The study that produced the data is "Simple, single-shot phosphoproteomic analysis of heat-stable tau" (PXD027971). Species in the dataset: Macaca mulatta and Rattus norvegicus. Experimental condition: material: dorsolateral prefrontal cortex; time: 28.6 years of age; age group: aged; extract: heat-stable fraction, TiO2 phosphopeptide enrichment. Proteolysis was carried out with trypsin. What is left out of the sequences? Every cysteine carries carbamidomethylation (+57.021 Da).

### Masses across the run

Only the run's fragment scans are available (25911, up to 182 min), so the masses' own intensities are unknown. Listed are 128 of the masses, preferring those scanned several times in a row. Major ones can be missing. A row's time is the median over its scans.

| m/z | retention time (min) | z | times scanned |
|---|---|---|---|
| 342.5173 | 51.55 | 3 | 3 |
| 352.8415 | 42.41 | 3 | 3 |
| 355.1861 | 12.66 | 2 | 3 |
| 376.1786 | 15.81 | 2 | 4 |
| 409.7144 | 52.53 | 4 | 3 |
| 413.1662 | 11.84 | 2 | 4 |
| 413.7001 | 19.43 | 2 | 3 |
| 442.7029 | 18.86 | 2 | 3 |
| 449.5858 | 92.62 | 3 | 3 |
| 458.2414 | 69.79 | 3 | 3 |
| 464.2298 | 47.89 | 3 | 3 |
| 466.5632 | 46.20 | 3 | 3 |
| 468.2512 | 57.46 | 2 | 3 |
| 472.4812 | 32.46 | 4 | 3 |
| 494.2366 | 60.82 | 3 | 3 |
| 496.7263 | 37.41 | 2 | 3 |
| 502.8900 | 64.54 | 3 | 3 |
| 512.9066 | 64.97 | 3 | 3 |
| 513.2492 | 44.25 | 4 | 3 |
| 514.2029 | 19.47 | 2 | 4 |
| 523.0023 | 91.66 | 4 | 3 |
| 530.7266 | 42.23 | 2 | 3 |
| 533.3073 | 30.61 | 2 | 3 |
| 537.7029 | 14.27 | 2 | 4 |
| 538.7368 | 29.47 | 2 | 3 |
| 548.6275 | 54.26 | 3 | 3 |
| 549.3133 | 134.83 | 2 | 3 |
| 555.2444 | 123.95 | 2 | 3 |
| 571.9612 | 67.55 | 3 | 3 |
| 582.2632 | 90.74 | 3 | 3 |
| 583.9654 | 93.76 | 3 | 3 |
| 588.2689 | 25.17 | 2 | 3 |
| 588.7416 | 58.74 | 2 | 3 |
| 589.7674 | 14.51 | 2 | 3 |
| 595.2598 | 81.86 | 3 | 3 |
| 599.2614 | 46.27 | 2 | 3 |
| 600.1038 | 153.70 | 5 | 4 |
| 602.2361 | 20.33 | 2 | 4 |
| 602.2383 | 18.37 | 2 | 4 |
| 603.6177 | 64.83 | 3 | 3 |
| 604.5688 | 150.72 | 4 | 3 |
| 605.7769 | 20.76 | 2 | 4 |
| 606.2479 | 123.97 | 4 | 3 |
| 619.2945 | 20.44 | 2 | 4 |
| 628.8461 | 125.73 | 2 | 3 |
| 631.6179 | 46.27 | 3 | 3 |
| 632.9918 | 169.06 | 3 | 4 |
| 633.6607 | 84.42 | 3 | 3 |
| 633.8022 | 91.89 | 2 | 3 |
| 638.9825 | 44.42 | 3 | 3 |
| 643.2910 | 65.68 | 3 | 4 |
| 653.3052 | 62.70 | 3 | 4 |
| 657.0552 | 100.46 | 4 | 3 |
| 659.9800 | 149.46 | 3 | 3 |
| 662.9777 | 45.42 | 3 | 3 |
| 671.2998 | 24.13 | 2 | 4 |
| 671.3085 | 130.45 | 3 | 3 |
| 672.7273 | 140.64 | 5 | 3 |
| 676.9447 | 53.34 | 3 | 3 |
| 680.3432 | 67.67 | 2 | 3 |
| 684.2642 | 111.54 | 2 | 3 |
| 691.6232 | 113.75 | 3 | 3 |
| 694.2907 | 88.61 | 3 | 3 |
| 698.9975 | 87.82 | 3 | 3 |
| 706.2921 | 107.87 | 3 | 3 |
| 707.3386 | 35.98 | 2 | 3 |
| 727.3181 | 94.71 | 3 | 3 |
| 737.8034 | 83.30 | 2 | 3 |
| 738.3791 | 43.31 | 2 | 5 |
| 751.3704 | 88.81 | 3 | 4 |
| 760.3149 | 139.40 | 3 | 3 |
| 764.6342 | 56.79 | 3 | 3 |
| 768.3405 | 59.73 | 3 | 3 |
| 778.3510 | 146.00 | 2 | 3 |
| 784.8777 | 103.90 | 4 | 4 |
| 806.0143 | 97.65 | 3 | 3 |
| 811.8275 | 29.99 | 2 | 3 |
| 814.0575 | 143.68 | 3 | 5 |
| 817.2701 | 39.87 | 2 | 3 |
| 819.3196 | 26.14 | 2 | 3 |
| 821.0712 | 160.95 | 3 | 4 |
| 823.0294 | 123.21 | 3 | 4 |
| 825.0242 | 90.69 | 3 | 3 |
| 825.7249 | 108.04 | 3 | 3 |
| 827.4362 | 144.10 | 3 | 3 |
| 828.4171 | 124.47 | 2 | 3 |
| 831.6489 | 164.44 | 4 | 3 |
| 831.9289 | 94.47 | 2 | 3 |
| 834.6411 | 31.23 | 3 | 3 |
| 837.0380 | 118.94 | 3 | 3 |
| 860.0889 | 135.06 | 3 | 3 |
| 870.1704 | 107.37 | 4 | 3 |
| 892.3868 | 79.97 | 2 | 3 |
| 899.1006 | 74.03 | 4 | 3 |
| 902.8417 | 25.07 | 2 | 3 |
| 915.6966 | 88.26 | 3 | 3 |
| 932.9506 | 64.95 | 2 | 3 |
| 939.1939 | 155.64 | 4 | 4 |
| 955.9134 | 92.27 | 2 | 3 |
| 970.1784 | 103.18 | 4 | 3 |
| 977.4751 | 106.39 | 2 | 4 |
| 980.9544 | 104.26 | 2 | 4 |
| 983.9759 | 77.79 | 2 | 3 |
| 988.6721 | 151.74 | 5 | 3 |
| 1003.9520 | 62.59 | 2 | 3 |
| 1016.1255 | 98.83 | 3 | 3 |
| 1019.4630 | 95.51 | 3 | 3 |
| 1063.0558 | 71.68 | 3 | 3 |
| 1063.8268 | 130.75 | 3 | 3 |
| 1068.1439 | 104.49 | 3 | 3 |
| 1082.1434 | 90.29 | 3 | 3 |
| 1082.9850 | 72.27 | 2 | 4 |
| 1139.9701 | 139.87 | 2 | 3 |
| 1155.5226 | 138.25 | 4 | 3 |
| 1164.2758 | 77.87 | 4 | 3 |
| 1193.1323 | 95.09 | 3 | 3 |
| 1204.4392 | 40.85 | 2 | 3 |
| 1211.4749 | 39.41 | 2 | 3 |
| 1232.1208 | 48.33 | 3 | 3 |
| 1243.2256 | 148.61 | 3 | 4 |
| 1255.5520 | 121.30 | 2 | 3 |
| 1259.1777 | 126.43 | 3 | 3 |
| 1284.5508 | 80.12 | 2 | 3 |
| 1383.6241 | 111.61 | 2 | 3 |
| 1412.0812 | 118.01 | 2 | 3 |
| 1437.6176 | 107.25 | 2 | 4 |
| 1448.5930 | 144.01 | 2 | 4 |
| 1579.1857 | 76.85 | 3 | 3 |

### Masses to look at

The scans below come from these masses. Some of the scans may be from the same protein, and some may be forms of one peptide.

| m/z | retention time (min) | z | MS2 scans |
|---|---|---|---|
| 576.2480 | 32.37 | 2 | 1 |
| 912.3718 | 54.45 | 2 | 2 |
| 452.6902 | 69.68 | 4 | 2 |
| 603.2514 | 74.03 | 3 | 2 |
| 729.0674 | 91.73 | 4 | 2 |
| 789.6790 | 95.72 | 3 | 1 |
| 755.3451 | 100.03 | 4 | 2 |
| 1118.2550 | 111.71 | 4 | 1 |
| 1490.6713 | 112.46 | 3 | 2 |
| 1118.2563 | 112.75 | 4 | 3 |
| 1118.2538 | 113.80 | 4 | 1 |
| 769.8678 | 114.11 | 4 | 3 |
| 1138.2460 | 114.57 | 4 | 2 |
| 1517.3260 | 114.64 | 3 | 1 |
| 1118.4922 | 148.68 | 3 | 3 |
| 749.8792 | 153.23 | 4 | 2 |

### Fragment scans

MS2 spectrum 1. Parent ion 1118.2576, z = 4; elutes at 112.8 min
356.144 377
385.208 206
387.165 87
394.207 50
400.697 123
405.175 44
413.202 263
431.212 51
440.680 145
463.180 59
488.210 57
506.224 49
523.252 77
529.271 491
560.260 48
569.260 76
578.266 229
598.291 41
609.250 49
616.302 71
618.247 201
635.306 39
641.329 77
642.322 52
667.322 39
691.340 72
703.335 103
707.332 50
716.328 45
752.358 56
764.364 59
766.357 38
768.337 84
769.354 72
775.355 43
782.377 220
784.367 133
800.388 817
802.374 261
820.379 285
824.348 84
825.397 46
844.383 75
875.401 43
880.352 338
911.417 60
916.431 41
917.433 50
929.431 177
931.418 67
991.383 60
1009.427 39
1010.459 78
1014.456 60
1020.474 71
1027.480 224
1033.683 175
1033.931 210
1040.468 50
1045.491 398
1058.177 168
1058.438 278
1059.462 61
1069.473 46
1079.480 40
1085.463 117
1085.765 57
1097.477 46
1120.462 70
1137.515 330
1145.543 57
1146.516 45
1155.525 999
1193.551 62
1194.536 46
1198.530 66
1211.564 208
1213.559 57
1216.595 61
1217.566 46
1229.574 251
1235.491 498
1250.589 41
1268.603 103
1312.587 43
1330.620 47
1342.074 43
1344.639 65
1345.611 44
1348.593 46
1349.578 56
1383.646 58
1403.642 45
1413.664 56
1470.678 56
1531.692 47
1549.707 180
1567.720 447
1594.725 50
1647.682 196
Top candidate: EFQTGKEPQPSPPAQETGYSTLAQSY(+79.97)PSDLPEEPSSPQER
Confidence in the match: 25%
Next best: EFQTGKEPQPSPPAQETGYS(+79.97)TLAQSYPSDLPEEPSSPQER (prob. 15%); EFQTGKEPQPSPPAQET(+79.97)GYSTLAQSYPSDLPEEPSSPQER (prob. 15%); EFQTGKEPQPSPPAQETGY(+79.97)STLAQSYPSDLPEEPSSPQER (prob. 10%)
Source protein: Microtubule-associated protein (EGK_04746, G7N8T0), if the peptide is right
Assigned peaks for the first candidate:
1155.53 → y10
800.39 → y7
529.27 → y4
1567.72 → y14
1045.49 → b9
356.14 → int. PEE
1137.52 → y10-H2O
820.38 → b7
413.20 → int. PSDL
802.37 → b7-H2O
1229.57 → b11
578.27 → y10^2
1027.48 → b9-H2O
782.38 → y7-H2O
1211.56 → b11-H2O
1549.71 → y14-H2O
929.43 → y8
784.37 → y14^2
400.70 → y7^2
1268.60 → y11
703.34 → y6
387.17 → b3-H2O
523.25 → b9^2
569.26 → y10-H2O^2
691.34 → b6
616.30 → y5
911.42 → y8-H2O
1383.65 → y12
488.21 → b4-H2O
1470.68 → y13
917.43 → b8
394.21 → int. PPAQ
1040.47 → y9-H2O
506.22 → b4
1330.62 → b25^2
405.18 → b3
775.36 → y14-H2O^2
598.29 → y5-H2O
1250.59 → y11-H2O

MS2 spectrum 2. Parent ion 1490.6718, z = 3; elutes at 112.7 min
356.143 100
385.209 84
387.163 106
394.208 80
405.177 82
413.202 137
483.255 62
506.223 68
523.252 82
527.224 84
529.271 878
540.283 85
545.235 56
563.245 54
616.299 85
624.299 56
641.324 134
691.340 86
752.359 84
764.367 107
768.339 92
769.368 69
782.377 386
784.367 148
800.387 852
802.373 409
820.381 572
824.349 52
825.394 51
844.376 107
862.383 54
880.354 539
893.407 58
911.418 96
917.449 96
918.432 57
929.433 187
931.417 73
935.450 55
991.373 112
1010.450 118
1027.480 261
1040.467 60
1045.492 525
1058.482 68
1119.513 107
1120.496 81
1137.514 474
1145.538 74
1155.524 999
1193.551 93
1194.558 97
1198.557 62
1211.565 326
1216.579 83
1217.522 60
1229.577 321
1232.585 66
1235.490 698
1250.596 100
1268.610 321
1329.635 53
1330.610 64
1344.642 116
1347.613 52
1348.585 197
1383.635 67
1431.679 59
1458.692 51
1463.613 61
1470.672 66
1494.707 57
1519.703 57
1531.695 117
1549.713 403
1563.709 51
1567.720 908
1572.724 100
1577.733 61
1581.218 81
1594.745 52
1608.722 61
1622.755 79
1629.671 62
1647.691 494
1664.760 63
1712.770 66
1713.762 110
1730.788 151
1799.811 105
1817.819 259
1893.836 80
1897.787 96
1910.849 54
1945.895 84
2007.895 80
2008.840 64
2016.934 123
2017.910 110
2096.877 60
Top candidate: EFQTGKEPQPSPPAQET(+79.97)GYSTLAQSYPSDLPEEPSSPQER
Confidence in the match: 50%
Next best: EFQTGKEPQPSPPAQETGYS(+79.97)TLAQSYPSDLPEEPSSPQER (prob. 30%); EFQTGKEPQPSPPAQETGYST(+79.97)LAQSYPSDLPEEPSSPQER (prob. 5%); EFQTGKEPQPS(+79.97)PPAQETGYSTLAQSYPSDLPEEPSSPQER (prob. 5%)
Source protein: Microtubule-associated protein (EGK_04746, G7N8T0)
Assigned peaks for the first candidate:
1155.52 → y10
1567.72 → y14
529.27 → y4
800.39 → y7
820.38 → b7
1045.49 → b9
1137.51 → y10-H2O
802.37 → b7-H2O
1549.71 → y14-H2O
782.38 → y7-H2O
1211.57 → b11-H2O
1268.61 → y11
1229.58 → b11
1027.48 → b9-H2O
1817.82 → y16
929.43 → y8
1730.79 → y15
784.37 → y14^2
413.20 → int. PSDL
2016.93 → y18
1713.76 → y15-NH3
387.16 → b3-H2O
1799.81 → y16-H2O
1250.60 → y11-H2O
356.14 → int. PEE
911.42 → y8-H2O
691.34 → b6
616.30 → y5
1945.90 → y17
405.18 → b3
523.25 → b9^2
394.21 → int. PPAQ
506.22 → b4
1058.48 → y9
1383.64 → y12
1712.77 → y15-H2O
1470.67 → y13
483.26 → int. KEPQ
1040.47 → y9-H2O
1494.71 → b14
545.24 → b5-H2O
563.25 → b5

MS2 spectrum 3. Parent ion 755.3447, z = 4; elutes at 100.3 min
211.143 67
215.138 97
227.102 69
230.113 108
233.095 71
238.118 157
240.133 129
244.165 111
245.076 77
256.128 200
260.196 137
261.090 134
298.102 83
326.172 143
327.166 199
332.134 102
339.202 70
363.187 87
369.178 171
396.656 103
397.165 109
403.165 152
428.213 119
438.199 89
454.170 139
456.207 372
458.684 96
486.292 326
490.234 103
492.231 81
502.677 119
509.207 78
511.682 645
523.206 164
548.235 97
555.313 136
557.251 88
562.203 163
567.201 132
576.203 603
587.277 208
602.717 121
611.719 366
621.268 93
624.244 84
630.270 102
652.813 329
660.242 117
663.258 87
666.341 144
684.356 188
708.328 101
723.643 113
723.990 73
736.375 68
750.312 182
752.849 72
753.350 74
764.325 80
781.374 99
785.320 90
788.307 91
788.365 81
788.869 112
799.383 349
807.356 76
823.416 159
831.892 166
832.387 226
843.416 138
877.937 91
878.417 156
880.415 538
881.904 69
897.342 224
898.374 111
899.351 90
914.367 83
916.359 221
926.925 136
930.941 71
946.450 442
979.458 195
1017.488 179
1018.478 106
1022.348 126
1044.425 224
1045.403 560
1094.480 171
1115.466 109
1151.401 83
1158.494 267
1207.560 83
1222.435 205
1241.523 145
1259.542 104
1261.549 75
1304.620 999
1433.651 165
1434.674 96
Top candidate: MEFHDQQELTPSAAEPLDTKEEESEK
Confidence in the match: 99%
Next best: none in contention
Source protein: Microtubule-associated protein (EGK_04746, G7N8T0)
Assigned peaks:
1304.62 → y11
1045.40 → b8
880.42 → y16^2
456.21 → int. PSAAE
652.81 → y11^2
1158.49 → b9
832.39 → y15^2 13C
916.36 → b7
587.28 → y16^3
256.13 → int. PSA
327.17 → int. PSAA
979.46 → y8
684.36 → int. PLDTKE
750.31 → y6
369.18 → int. AAEP
1094.48 → y9
831.89 → y15^2
1433.65 → y12
523.21 → b8^2
238.12 → int. PSA-H2O
878.42 → y7
1241.52 → b10-H2O
326.17 → int. PLD
555.31 → int. PLDTK
261.09 → b2
660.24 → b5
788.87 → y14^2 13C
230.11 → int. SAA
1259.54 → b10
490.23 → y8^2
630.27 → b10^2
708.33 → y12-H2O^2
458.68 → b7^2
621.27 → y5
788.31 → b6
363.19 → y3
1207.56 → y10
492.23 → y4
788.37 → y14^2
509.21 → int. HDQQ
753.35 → y13^2 13C
752.85 → y13^2
930.94 → y17^2
233.10 → a2

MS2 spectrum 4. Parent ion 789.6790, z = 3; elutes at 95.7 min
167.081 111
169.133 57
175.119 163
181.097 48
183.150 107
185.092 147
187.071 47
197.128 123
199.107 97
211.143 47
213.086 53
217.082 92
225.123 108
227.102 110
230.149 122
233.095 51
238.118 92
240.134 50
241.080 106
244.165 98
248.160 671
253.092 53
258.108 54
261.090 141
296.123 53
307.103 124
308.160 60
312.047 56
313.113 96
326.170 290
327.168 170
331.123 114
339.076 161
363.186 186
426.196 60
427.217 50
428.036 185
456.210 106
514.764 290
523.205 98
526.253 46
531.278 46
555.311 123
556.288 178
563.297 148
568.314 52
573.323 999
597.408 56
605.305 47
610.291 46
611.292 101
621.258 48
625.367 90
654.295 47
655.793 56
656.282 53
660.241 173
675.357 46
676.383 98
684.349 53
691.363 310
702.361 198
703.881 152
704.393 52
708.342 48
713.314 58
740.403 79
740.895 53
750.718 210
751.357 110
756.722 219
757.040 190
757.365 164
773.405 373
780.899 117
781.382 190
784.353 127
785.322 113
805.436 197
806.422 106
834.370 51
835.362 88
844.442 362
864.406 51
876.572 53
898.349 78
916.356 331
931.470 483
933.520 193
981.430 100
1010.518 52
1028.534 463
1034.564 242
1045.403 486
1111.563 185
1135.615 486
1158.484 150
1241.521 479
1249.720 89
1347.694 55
Compared with scan 3, this peptide measures about 651.33 Da lighter. The peaks in common include that scan's b2, b5, b7, b8, b8^2 and b9.
Top candidate: MEFHDQQELT(+79.97)PSAAEPLDTK
Confidence in the match: 99%
Next best: none in contention
Source protein: Microtubule-associated protein (EGK_04746, G7N8T0)
Assigned peaks:
573.32 → y5
248.16 → y2
1045.40 → b8
931.47 → y9
1241.52 → b10-H3PO4
1028.53 → y10
773.41 → y7
844.44 → y8
916.36 → b7
326.17 → int. PLD
514.76 → y10^2
702.36 → y6
363.19 → y3
1111.56 → y11-H3PO4
660.24 → b5
327.17 → int. PSAA
1158.48 → b9
185.09 → int. PS
261.09 → b2
784.35 → b14-H3PO4^2
555.31 → y5-H2O
230.15 → y2-H2O
167.08 → int. PS-H2O
227.10 → int. EP
183.15 → int. PL-CO
456.21 → int. PSAAE
523.21 → b8^2
199.11 → int. EP-CO
217.08 → int. DT
898.35 → b7-H2O
713.31 → b12-H3PO4^2
258.11 → int. QE
253.09 → int. HD
684.35 → y6-H2O
1010.52 → y10-H2O
233.10 → a2
427.22 → int. PLDT
621.26 → b10-H3PO4^2
211.14 → int. PL

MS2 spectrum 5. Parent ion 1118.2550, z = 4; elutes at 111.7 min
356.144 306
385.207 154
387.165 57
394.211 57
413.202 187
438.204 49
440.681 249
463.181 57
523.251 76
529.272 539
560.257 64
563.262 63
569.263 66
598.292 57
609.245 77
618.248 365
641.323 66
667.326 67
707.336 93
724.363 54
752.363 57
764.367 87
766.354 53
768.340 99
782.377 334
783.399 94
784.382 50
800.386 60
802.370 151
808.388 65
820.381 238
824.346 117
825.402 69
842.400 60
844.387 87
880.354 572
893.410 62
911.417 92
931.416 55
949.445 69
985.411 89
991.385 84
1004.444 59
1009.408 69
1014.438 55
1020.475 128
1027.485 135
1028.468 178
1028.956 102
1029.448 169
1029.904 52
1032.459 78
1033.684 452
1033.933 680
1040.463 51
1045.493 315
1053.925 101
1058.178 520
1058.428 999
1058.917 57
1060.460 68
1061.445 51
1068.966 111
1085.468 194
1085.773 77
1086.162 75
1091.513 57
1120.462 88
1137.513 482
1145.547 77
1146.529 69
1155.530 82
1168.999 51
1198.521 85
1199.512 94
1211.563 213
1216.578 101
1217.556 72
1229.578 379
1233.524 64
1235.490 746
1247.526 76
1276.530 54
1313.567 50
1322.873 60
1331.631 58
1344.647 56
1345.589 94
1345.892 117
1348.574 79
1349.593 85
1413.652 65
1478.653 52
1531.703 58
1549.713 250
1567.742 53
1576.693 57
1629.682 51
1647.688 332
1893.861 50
Top candidate: EFQTGKEPQPSPPAQETGYSTLAQSYPSDLPEEPSS(+79.97)PQER
Confidence in the match: 85%
Next best: none in contention
Source protein: Microtubule-associated protein (EGK_04746, G7N8T0)
Assigned peaks:
1235.49 → y10
880.35 → y7
529.27 → y4
1137.51 → y10-H3PO4
1229.58 → b11
618.25 → y10^2
782.38 → y7-H3PO4
1647.69 → y14
1045.49 → b9
356.14 → int. PEE
1549.71 → y14-H3PO4
440.68 → y7^2
820.38 → b7
1211.56 → b11-H2O
413.20 → int. PSDL
1028.47 → b9-NH3
802.37 → b7-H2O
1027.49 → b9-H2O
824.35 → y14^2
1199.51 → y21^2
911.42 → y8-H3PO4
991.39 → y8-H2O
1348.57 → y11
609.25 → y10-H2O^2
523.25 → b9^2
569.26 → y10-H3PO4^2
563.26 → b10-NH3^2
463.18 → int. YPSD
387.17 → b3-H2O
598.29 → y5-H3PO4
1629.68 → y14-H2O
1040.46 → y9-H3PO4

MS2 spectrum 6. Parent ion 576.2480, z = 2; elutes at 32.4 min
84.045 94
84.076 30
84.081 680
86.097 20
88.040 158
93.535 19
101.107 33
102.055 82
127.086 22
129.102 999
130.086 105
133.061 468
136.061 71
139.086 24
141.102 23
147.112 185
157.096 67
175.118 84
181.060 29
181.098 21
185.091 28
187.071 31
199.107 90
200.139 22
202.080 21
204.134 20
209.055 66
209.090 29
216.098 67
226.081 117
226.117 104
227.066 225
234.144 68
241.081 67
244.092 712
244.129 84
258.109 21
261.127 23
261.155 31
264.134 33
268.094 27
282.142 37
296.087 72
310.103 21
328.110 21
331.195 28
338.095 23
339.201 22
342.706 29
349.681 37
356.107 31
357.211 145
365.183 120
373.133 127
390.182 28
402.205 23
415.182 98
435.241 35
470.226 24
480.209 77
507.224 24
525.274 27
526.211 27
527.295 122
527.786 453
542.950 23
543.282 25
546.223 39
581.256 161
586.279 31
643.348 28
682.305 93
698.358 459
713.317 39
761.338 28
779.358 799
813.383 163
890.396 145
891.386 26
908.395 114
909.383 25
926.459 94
Top candidate: DQEPTTDMSK
Confidence in the match: 99%
Next best: none in contention
Source protein: Microtubule-associated protein (EGK_04746, G7N8T0)
Assigned peaks:
129.10 → y1-H2O
779.36 → y7
244.09 → b2
84.08 → immonium K-NH3
227.07 → b2-NH3
147.11 → y1
581.26 → y5
88.04 → a1
890.40 → y8-H2O
373.13 → b3
365.18 → y3
226.08 → b2-H2O
908.40 → y8
130.09 → y1-NH3
415.18 → int. PTTD
84.05 → immonium E-H2O
682.31 → y6
102.06 → immonium E
480.21 → y4
234.14 → y2
216.10 → a2
546.22 → int. PTTDM
101.11 → immonium K
356.11 → b3-NH3
390.18 → y7^2
761.34 → y7-H2O

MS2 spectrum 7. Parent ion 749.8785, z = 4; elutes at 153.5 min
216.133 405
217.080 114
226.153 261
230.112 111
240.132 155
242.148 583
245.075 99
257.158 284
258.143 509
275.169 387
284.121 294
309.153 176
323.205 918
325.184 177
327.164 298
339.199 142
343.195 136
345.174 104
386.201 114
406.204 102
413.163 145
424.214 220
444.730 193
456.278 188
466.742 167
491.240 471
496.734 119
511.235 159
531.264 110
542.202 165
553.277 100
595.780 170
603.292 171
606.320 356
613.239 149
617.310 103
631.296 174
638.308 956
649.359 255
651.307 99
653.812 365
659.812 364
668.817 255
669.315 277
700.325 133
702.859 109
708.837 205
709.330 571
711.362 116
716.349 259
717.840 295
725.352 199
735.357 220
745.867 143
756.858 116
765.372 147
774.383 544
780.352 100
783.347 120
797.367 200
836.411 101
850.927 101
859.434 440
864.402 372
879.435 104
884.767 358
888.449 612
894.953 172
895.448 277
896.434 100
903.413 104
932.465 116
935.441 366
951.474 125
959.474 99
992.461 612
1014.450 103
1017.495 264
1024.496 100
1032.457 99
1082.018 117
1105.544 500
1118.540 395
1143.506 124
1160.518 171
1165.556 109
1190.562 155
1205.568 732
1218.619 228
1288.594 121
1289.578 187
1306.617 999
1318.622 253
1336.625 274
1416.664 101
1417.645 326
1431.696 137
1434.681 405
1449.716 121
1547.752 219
Top candidate: ESKPPKPADEEAGIIQTSTEHIFSEQK
Confidence in the match: 99%
Next best: none in contention
Source protein: Microtubule-associated protein (EGK_04746, G7N8T0)
Assigned peaks:
1306.62 → y11
638.31 → y5
323.21 → int. KPP
1205.57 → y10
888.45 → y7
242.15 → int. IQ
709.33 → y12-NH3^2
774.38 → y13^2
258.14 → y2-NH3
491.24 → y4
859.43 → y15^2
216.13 → int. SK
1434.68 → y12
1118.54 → y9
275.17 → y2
653.81 → y11^2
659.81 → b13-H2O^2
884.77 → y24^3
606.32 → int. PPKPAD
1417.65 → y12-NH3
327.16 → b3-H2O
717.84 → y12^2
284.12 → int. PAD
257.16 → y2-H2O
669.32 → b13^2 13C
895.45 → y16^2 13C
1336.63 → b13
1017.50 → y8
226.15 → int. KP
716.35 → b14-H2O^2
649.36 → b6-H2O
668.82 → b13^2
1318.62 → b13-H2O
424.21 → b4-H2O
1547.75 → y13
708.84 → y12-H2O^2
725.35 → b14^2
444.73 → y7^2
456.28 → int. IIQT
1289.58 → y11-NH3
325.18 → b6-H2O^2
631.30 → b12-H2O^2
894.95 → y16^2
603.29 → y10^2
595.78 → b11-H2O^2
466.74 → b9-H2O^2
542.20 → int. PADEE
1190.56 → b11-H2O
613.24 → int. PADEEA
765.37 → y13-H2O^2
413.16 → int. PADE
1431.70 → b14-H2O
343.20 → int. IQT
1449.72 → b14
1288.59 → y11-H2O
386.20 → y3-H2O
217.08 → b2
230.11 → int. QT
531.26 → b10-H2O^2
1165.56 → y21^2
345.17 → b3
1416.66 → y12-H2O
850.93 → y15-NH3^2
959.47 → y17^2
245.08 → int. DE

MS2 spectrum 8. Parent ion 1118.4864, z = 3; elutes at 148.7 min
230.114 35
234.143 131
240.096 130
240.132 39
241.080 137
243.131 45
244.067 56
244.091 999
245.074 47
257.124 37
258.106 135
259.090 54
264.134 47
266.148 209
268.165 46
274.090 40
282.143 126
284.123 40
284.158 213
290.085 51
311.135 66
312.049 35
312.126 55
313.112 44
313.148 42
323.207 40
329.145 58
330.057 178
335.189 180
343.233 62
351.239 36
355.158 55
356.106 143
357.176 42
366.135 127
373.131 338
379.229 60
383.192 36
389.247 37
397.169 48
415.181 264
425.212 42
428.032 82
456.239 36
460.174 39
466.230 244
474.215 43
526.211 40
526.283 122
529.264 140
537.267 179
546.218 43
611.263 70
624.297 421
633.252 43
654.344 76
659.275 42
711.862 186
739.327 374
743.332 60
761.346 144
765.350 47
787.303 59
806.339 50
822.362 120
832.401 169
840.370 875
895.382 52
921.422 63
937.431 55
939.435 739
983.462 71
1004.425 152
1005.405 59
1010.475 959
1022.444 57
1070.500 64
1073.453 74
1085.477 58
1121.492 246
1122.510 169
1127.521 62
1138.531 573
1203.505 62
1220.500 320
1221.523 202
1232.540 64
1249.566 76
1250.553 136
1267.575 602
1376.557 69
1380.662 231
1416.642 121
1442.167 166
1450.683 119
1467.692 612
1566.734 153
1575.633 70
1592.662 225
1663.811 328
Compared with scan 6, the neutral mass is about 2201.96 Da heavier. The peaks in common include scan 6's b2, b3 and y2.
Top candidate: DQEPTTDMSKQDS(+79.97)FPVSLEQAVTDSAMTSK
Confidence in the match: 90%
Next best: DQEPTTDMS(+79.97)KQDSFPVSLEQAVTDSAMTSK (prob. 10%)
Source protein: Microtubule-associated protein (EGK_04746, G7N8T0)
Assigned peaks for the first candidate:
244.09 → b2
1010.48 → y10
840.37 → y8
939.44 → y9
1467.69 → y14
1267.58 → y12
1138.53 → y11
624.30 → y6
739.33 → y7
373.13 → b3
1663.81 → y16
415.18 → int. PTTD
466.23 → y4
1380.66 → y13
284.16 → int. PVS
266.15 → int. PVS-H2O
335.19 → y3
537.27 → y5
832.40 → y16^2
1442.17 → y27-H3PO4^2
356.11 → b3-NH3
1250.55 → y12-NH3
258.11 → int. QE
234.14 → y2
240.10 → int. QE-H2O
526.28 → int. PVSLE
822.36 → y8-H2O
654.34 → int. PVSLEQ
1249.57 → y12-H2O
1376.56 → b12
311.14 → int. EQA-H2O
921.42 → y9-H2O
787.30 → b7
329.15 → int. EQA
355.16 → int. QEP
243.13 → int. LE
546.22 → int. PTTDM
633.25 → int. PTTDMS
230.11 → int. QE-CO

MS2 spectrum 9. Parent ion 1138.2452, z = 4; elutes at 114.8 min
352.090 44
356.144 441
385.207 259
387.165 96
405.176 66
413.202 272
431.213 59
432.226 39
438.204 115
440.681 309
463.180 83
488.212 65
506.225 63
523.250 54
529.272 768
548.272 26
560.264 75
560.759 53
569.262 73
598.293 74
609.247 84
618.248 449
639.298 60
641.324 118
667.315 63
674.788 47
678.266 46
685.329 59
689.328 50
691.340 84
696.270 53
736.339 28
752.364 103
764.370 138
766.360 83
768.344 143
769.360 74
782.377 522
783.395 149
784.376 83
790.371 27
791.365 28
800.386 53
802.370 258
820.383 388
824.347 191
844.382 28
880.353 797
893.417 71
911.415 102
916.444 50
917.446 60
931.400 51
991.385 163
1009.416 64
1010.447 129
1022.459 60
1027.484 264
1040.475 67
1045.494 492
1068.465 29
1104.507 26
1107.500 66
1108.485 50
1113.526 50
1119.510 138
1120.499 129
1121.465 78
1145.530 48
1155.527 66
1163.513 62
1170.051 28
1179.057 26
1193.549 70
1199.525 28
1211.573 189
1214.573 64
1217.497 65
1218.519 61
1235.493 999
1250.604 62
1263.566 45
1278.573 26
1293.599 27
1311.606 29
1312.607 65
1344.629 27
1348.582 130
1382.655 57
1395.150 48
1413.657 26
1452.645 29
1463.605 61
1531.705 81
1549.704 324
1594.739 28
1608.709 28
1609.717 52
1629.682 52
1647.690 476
Against scan 5, this peptide measures about 79.96 Da heavier. Recurring here: that scan's y7, y7^2, y10, y10^2, y11, y14, y14^2 and y21^2.
Top candidate: EFQTGKEPQPS(+79.97)PPAQETGYSTLAQSYPSDLPEEPSS(+79.97)PQER
Confidence in the match: 90%
Next best: none in contention
Source protein: Microtubule-associated protein (EGK_04746, G7N8T0)
Assigned peaks:
1235.49 → y10
880.35 → y7
529.27 → y4
782.38 → y7-H3PO4
1045.49 → b9
1647.69 → y14
618.25 → y10^2
356.14 → int. PEE
820.38 → b7
1549.70 → y14-H3PO4
440.68 → y7^2
413.20 → int. PSDL
1027.48 → b9-H2O
802.37 → b7-H2O
824.35 → y14^2
1211.57 → b11-H3PO4
991.39 → y8-H2O
1348.58 → y11
911.42 → y8-H3PO4
387.17 → b3-H2O
691.34 → b6
609.25 → y10-H2O^2
463.18 → int. YPSD
598.29 → y5-H3PO4
569.26 → y10-H3PO4^2
405.18 → b3
488.21 → b4-H2O
506.23 → b4
1250.60 → y11-H3PO4
1463.61 → y12
639.30 → int. PSDLPE
685.33 → y6-H3PO4
523.25 → b9^2
696.27 → y5
1629.68 → y14-H2O
674.79 → y11^2
678.27 → y5-H2O
352.09 → int. PSS(+79.97)
1199.53 → y21^2

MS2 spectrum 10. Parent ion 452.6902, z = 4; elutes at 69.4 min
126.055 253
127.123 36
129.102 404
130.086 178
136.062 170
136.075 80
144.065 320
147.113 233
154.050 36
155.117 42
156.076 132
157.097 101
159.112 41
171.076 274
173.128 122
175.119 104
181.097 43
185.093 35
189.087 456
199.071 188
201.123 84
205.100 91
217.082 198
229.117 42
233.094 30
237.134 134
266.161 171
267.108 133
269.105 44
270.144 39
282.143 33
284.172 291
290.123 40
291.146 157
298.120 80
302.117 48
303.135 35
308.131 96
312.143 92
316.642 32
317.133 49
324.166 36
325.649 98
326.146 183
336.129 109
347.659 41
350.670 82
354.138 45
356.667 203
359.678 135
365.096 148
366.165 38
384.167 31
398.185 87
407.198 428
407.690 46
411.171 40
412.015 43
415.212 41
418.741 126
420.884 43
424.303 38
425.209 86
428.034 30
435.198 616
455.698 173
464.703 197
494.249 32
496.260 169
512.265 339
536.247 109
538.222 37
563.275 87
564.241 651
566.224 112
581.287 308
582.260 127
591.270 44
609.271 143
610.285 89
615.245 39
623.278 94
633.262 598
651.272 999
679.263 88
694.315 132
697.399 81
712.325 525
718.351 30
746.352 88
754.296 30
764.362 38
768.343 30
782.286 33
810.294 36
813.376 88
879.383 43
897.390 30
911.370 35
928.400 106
Top candidate: ESVHESIDTMS(+79.97)PMHK
Confidence in the match: 98%
Next best: none in contention
Source protein: Microtubule-associated protein (EGK_04746, G7N8T0)
Assigned peaks:
651.27 → b6-H2O
564.24 → b5-H2O
435.20 → b4-H2O
712.33 → y6-H3PO4
189.09 → a2
129.10 → y1-H2O
512.27 → y4
581.29 → y5-H3PO4
284.17 → y2
147.11 → y1
356.67 → y6-H3PO4^2
217.08 → b2
464.70 → y8-H3PO4^2
199.07 → b2-H2O
130.09 → y1-NH3
266.16 → y2-H2O
291.15 → y5-H3PO4^2
237.13 → int. VH
267.11 → int. HE
173.13 → int. SI-CO
336.13 → int. HES-H2O
928.40 → y8-H3PO4
205.10 → int. TM-CO
813.38 → y7-H3PO4
679.26 → y5
398.19 → y3-NH3
201.12 → int. SI
354.14 → int. HES
269.11 → int. MH
879.38 → b8-H2O
229.12 → int. ID
415.21 → y3
764.36 → b7-H2O
324.17 → int. SVH
233.09 → int. TM
897.39 → b8

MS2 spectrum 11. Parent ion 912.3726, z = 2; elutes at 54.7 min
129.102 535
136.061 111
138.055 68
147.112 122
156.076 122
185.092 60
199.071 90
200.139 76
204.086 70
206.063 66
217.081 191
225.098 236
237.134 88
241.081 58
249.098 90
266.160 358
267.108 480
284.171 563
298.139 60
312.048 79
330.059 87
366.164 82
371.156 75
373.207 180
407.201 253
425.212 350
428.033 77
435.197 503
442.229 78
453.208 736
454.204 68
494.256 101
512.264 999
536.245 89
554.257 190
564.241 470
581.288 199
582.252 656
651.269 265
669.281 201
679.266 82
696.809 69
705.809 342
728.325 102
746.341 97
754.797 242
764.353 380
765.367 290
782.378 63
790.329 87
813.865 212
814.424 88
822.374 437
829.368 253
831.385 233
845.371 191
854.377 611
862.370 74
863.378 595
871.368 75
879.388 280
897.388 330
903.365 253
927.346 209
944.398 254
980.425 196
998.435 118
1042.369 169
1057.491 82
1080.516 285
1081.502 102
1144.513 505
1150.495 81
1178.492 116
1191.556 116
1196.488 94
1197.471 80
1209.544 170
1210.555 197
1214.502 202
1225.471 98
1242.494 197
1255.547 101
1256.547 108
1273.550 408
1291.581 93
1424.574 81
Compared with scan 10, this peptide measures about 16.00 Da heavier. Recurring here: that scan's b2, b8, y1, y2, y4 and y5.
Top candidate: ESVHESIDTM(+15.99)S(+79.97)PMHK
Confidence in the match: 99%
Next best: none in contention
Source protein: Microtubule-associated protein (EGK_04746, G7N8T0)
Assigned peaks:
512.26 → y4
453.21 → b4
582.25 → b5
863.38 → p-H3PO4^2
284.17 → y2
129.10 → y1-H2O
1144.51 → y10-H3PO4
435.20 → b4-H2O
267.11 → int. HE
564.24 → b5-H2O
1273.55 → y11-H3PO4
764.35 → b7-H2O
266.16 → y2-H2O
425.21 → a4
705.81 → y12-H3PO4^2
897.39 → b8
879.39 → b8-H2O
651.27 → b6-H2O
944.40 → y8-H3PO4
829.37 → y7-H3PO4
903.37 → p-H2O^2
754.80 → y12^2
927.35 → y7
1214.50 → b11-H3PO4
669.28 → b6
581.29 → y5-H3PO4
1242.49 → y10
980.43 → b9-H2O
217.08 → b2
554.26 → a5
1042.37 → y8
147.11 → y1
998.44 → b9
1178.49 → y10-CH4SO
728.33 → y6-H3PO4
494.26 → y4-H2O
199.07 → b2-H2O
249.10 → int. HE-H2O
237.13 → int. VH
790.33 → b14-H3PO4^2
679.27 → y5
298.14 → b3-H2O

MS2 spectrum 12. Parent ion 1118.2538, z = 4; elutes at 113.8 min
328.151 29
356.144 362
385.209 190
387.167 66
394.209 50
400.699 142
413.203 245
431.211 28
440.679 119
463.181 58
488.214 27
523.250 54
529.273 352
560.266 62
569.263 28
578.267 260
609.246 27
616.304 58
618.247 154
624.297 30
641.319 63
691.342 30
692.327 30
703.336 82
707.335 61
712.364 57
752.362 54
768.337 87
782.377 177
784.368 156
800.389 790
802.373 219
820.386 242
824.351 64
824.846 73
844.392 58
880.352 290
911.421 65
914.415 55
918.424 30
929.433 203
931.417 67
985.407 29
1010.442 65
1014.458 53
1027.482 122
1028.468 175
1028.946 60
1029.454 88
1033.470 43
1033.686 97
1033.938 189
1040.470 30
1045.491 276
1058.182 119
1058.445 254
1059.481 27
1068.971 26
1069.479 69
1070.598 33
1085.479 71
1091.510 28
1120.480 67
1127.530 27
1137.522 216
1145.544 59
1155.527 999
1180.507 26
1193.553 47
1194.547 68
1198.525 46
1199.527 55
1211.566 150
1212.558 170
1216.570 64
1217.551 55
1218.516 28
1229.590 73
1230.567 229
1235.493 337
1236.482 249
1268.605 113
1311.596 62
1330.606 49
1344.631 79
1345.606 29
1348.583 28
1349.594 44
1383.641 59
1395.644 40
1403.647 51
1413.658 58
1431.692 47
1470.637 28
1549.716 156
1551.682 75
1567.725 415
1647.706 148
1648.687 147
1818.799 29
Top candidate: EFQTGKEPQPSPPAQETGYS(+79.97)TLAQSYPSDLPEEPSSPQER
Confidence in the match: 35%
Next best: EFQTGKEPQPSPPAQETGYSTLAQS(+79.97)YPSDLPEEPSSPQER (prob. 15%); EFQTGKEPQPSPPAQETGYSTLAQSY(+79.97)PSDLPEEPSSPQER (prob. 10%); EFQTGKEPQPSPPAQET(+79.97)GYSTLAQSYPSDLPEEPSSPQER (prob. 10%)
Source protein: Microtubule-associated protein (EGK_04746, G7N8T0), if the peptide is right
Assigned peaks for the first candidate:
1155.53 → y10
800.39 → y7
1567.73 → y14
356.14 → int. PEE
529.27 → y4
1045.49 → b9
578.27 → y10^2
413.20 → int. PSDL
820.39 → b7
802.37 → b7-H2O
1137.52 → y10-H2O
929.43 → y8
782.38 → y7-H2O
1028.47 → b9-NH3
1212.56 → b11-NH3
1549.72 → y14-H2O
784.37 → y14^2
1211.57 → b11-H2O
400.70 → y7^2
1027.48 → b9-H2O
1268.61 → y11
703.34 → y6
1229.59 → b11
1120.48 → b20^2
387.17 → b3-H2O
911.42 → y8-H2O
1383.64 → y12
616.30 → y5
463.18 → int. YPSD
1199.53 → y21^2
523.25 → b9^2
394.21 → int. PPAQ
692.33 → y12^2
918.42 → b17-NH3^2
624.30 → int. PPAQET
691.34 → b6
1040.47 → y9-H2O
569.26 → y10-H2O^2
488.21 → b4-H2O

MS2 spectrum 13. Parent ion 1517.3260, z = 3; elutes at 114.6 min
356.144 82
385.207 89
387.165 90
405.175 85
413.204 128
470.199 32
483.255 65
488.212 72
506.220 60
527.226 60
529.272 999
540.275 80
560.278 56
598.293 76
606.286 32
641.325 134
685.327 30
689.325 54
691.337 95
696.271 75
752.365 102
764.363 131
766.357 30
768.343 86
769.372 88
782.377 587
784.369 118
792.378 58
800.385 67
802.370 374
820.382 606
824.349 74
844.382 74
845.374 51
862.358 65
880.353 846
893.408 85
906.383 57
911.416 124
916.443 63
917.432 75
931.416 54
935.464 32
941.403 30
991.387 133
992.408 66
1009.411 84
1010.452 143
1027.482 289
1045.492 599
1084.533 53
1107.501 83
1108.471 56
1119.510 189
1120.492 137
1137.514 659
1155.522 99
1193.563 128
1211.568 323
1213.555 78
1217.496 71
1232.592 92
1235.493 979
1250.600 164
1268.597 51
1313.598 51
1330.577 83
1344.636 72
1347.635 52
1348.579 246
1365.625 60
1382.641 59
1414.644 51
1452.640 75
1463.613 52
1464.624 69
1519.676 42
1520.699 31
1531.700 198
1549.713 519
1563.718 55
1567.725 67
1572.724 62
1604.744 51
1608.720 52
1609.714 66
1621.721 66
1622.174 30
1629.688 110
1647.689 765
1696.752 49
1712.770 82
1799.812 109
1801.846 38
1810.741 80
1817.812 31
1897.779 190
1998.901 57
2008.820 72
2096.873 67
The same neutral mass as scan 9, at another charge and at about the same time. Shared peaks include scan 9's y4, y5, y7, y10, y11, y12, y14 and y14^2.
Top candidate: EFQTGKEPQPS(+79.97)PPAQETGYSTLAQSYPSDLPEEPSS(+79.97)PQER
Confidence in the match: 98%
Next best: none in contention
Source protein: Microtubule-associated protein (EGK_04746, G7N8T0)
Assigned peaks:
529.27 → y4
1235.49 → y10
880.35 → y7
1647.69 → y14
1137.51 → y10-H3PO4
820.38 → b7
1045.49 → b9
782.38 → y7-H3PO4
1549.71 → y14-H3PO4
802.37 → b7-H2O
1211.57 → b11-H3PO4
1027.48 → b9-H2O
1348.58 → y11
1897.78 → y16
1250.60 → y11-H3PO4
1120.49 → b20^2
991.39 → y8-H2O
413.20 → int. PSDL
911.42 → y8-H3PO4
1629.69 → y14-H2O
1799.81 → y16-H3PO4
691.34 → b6
387.17 → b3-H2O
405.18 → b3
1330.58 → y11-H2O
1712.77 → y15-H3PO4
356.14 → int. PEE
1810.74 → y15
598.29 → y5-H3PO4
1452.64 → y13-H3PO4
696.27 → y5
917.43 → b8
824.35 → y14^2
488.21 → b4-H2O
2008.82 → y17-NH3
1217.50 → y10-H2O
1464.62 → y12 13C
2096.87 → y18
483.26 → int. KEPQ
506.22 → b4
1365.63 → y12-H3PO4
1998.90 → y18-H3PO4
1463.61 → y12
606.29 → b11-H3PO4^2
685.33 → y6-H3PO4

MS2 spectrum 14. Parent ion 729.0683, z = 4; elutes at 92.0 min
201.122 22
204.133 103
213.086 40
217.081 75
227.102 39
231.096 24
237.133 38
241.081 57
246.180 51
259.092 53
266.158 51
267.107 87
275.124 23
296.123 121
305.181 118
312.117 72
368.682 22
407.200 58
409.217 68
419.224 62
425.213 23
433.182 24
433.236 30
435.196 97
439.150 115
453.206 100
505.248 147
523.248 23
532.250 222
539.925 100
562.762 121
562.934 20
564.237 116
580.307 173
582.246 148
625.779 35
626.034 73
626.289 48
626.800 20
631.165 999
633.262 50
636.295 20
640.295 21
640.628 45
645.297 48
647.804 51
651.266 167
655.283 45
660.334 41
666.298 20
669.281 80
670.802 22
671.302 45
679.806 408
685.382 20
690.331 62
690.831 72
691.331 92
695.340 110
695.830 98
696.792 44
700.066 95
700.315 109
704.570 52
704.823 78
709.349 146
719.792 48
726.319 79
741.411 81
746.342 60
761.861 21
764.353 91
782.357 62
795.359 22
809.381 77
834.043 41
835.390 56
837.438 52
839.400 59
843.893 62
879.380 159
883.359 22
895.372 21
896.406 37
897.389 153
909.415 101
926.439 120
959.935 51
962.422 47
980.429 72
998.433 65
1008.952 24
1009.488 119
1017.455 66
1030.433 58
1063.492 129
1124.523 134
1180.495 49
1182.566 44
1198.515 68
Against scan 11, the neutral mass is about 1089.51 Da heavier. The peaks in common include that scan's b2, b4, b5, b6, b8 and b9.
Top candidate: ESVHESIDTMS(+79.97)PMHKN(+0.98)GDKEFQTGK
Confidence in the match: 90%
Next best: none in contention
Source protein: Microtubule-associated protein (EGK_04746, G7N8T0)
Assigned peaks:
580.31 → y5
651.27 → b6-H2O
879.38 → b8-H2O
897.39 → b8
582.25 → b5
505.25 → y9^2
709.35 → y6
1124.52 → y10
562.76 → y10^2
1009.49 → y9
305.18 → y3
564.24 → b5-H2O
695.34 → y12^2
204.13 → y2
909.42 → y16-H3PO4^2
453.21 → b4
539.93 → y14^3
435.20 → b4-H2O
691.33 → y6-H2O
764.35 → b7-H2O
267.11 → int. HE
669.28 → b6
704.82 → p-H3PO4^4 13C
809.38 → y14^2
217.08 → b2
980.43 → b9-H2O
1198.52 → b11-H3PO4
1017.46 → y18-H3PO4^2
998.43 → b9
782.36 → b7
843.89 → y15-H3PO4^2
419.22 → y7^2
704.57 → p-H3PO4^4
837.44 → y7
266.16 → int. HK
959.94 → y17-H3PO4^2
237.13 → int. VH
433.24 → y4
425.21 → a4
201.12 → int. SI
895.37 → b15^2
626.80 → y11^2
666.30 → int. PMHKN(+0.98)G

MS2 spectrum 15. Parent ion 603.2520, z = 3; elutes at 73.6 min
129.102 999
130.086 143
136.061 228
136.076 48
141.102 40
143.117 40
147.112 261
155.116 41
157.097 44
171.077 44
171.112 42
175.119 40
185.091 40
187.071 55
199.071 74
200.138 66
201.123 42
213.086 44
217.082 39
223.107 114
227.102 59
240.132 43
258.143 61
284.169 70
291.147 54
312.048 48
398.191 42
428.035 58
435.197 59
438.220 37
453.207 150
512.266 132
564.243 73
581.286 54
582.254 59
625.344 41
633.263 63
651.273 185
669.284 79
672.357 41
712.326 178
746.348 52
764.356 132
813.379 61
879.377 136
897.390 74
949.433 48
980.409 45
Same neutral mass as scan 10, in a different charge state, but 4 min later. Shared peaks include scan 10's b2, b8, y1, y2 and y4.
Top candidate: ESVHESIDTMS(+79.97)PMHK
Confidence in the match: 99%
Next best: none in contention
Source protein: Microtubule-associated protein (EGK_04746, G7N8T0)
Assigned peaks:
129.10 → y1-H2O
147.11 → y1
651.27 → b6-H2O
712.33 → y6-H3PO4
453.21 → b4
130.09 → y1-NH3
879.38 → b8-H2O
764.36 → b7-H2O
512.27 → y4
669.28 → b6
897.39 → b8
199.07 → b2-H2O
564.24 → b5-H2O
284.17 → y2
813.38 → y7-H3PO4
435.20 → b4-H2O
582.25 → b5
291.15 → y5-H3PO4^2
581.29 → y5-H3PO4
201.12 → int. SI
398.19 → y3-NH3
217.08 → b2

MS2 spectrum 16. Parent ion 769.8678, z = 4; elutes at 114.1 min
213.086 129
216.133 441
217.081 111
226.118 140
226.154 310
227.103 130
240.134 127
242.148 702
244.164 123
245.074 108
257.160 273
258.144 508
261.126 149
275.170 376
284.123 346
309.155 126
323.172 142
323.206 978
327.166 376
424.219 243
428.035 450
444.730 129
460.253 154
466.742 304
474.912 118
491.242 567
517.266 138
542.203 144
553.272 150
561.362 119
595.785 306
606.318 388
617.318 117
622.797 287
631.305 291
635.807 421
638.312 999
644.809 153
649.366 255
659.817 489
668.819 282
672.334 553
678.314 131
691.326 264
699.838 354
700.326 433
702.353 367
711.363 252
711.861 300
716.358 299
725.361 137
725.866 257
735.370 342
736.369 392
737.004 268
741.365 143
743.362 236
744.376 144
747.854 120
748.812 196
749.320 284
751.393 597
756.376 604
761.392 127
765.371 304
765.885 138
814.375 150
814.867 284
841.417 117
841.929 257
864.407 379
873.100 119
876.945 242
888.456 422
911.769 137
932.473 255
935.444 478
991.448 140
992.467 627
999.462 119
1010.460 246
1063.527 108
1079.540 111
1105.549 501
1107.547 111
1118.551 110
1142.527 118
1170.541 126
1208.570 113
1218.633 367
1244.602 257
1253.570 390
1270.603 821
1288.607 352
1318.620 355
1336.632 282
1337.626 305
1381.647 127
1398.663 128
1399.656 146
Compared with scan 7, the neutral mass is about 79.96 Da heavier. Recurring here: scan 7's b13^2, b14^2, y2, y4, y5, y7, y7^2 and y9. Moved by the same mass, divided by the ion's charge: that scan's y13^2 to 814.38, y17^2 to 999.46.
Top candidate: ESKPPKPADEEAGIIQTS(+79.97)TEHIFSEQK
Confidence in the match: 65%
Next best: ESKPPKPADEEAGIIQT(+79.97)STEHIFSEQK (prob. 20%)
Source protein: Microtubule-associated protein (EGK_04746, G7N8T0)
Assigned peaks for the first candidate:
638.31 → y5
323.21 → int. KPP
242.15 → int. AGI
751.39 → y6
491.24 → y4
258.14 → y2-NH3
659.82 → b13-H2O^2
888.46 → y7
606.32 → int. PPKPAD
275.17 → y2
327.17 → b3-H2O
1318.62 → b13-H2O
1288.61 → y11-H3PO4
284.12 → int. PAD
595.79 → b11-H2O^2
1337.63 → b13 13C
765.37 → p-H2O^4
466.74 → b9-H2O^2
716.36 → b14-H2O^2
631.31 → b12-H2O^2
749.32 → y12-NH3^2
1336.63 → b13
668.82 → b13^2
257.16 → y2-H2O
1244.60 → b23-H3PO4^2
649.37 → b6-H2O
932.47 → b9-H2O
424.22 → b4-H2O
748.81 → y12-H2O^2
644.81 → y11-H3PO4^2
814.38 → y13^2
542.20 → int. PADEE
725.36 → b14^2
444.73 → y7^2
999.46 → y17^2
1208.57 → b11
217.08 → b2
1079.54 → b10
1118.55 → y9

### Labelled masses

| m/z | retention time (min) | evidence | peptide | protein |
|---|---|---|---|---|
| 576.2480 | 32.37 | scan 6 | DQEPTTDMSK | Microtubule-associated protein (G7N8T0) |
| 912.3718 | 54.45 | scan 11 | ESVHESIDTM(+15.99)S(+79.97)PMHK | Microtubule-associated protein (G7N8T0) |
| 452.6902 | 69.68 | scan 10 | ESVHESIDTMS(+79.97)PMHK | Microtubule-associated protein (G7N8T0) |
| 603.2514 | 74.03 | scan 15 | ESVHESIDTMS(+79.97)PMHK | Microtubule-associated protein (G7N8T0) |
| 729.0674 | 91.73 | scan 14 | ESVHESIDTMS(+79.97)PMHKN(+0.98)GDKEFQTGK | Microtubule-associated protein (G7N8T0) |
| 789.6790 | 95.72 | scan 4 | MEFHDQQELT(+79.97)PSAAEPLDTK | Microtubule-associated protein (G7N8T0) |
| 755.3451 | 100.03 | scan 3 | MEFHDQQELTPSAAEPLDTKEEESEK | Microtubule-associated protein (G7N8T0) |
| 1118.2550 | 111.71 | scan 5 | EFQTGKEPQPSPPAQETGYSTLAQSYPSDLPEEPSS(+79.97)PQER | Microtubule-associated protein (G7N8T0) |
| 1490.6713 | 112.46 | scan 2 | EFQTGKEPQPSPPAQET(+79.97)GYSTLAQSYPSDLPEEPSSPQER (site uncertain) | Microtubule-associated protein (G7N8T0) |
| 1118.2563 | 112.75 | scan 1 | EFQTGKEPQPSPPAQETGYSTLAQSY(+79.97)PSDLPEEPSSPQER (only a guess) | Microtubule-associated protein (G7N8T0), if the peptide is right |
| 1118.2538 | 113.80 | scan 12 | EFQTGKEPQPSPPAQETGYS(+79.97)TLAQSYPSDLPEEPSSPQER (only a guess) | Microtubule-associated protein (G7N8T0), if the peptide is right |
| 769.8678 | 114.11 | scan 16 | ESKPPKPADEEAGIIQTS(+79.97)TEHIFSEQK (site uncertain) | Microtubule-associated protein (G7N8T0) |
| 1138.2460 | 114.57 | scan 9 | EFQTGKEPQPS(+79.97)PPAQETGYSTLAQSYPSDLPEEPSS(+79.97)PQER | Microtubule-associated protein (G7N8T0) |
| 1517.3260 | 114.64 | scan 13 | EFQTGKEPQPS(+79.97)PPAQETGYSTLAQSYPSDLPEEPSS(+79.97)PQER | Microtubule-associated protein (G7N8T0) |
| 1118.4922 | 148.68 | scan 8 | DQEPTTDMSKQDS(+79.97)FPVSLEQAVTDSAMTSK (site uncertain) | Microtubule-associated protein (G7N8T0) |
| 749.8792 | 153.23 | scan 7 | ESKPPKPADEEAGIIQTSTEHIFSEQK | Microtubule-associated protein (G7N8T0) |

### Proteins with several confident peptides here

- Scans 2, 3, 4, 5, 6, 7, 8, 9, 10, 11, 13, 14, 15 and 16: 8 peptides of Microtubule-associated protein (EGK_04746, G7N8T0). These scans cover residues 159-184, 459-515 and 600-658 of its 1827 residues. Scans 1 and 12 may belong here too.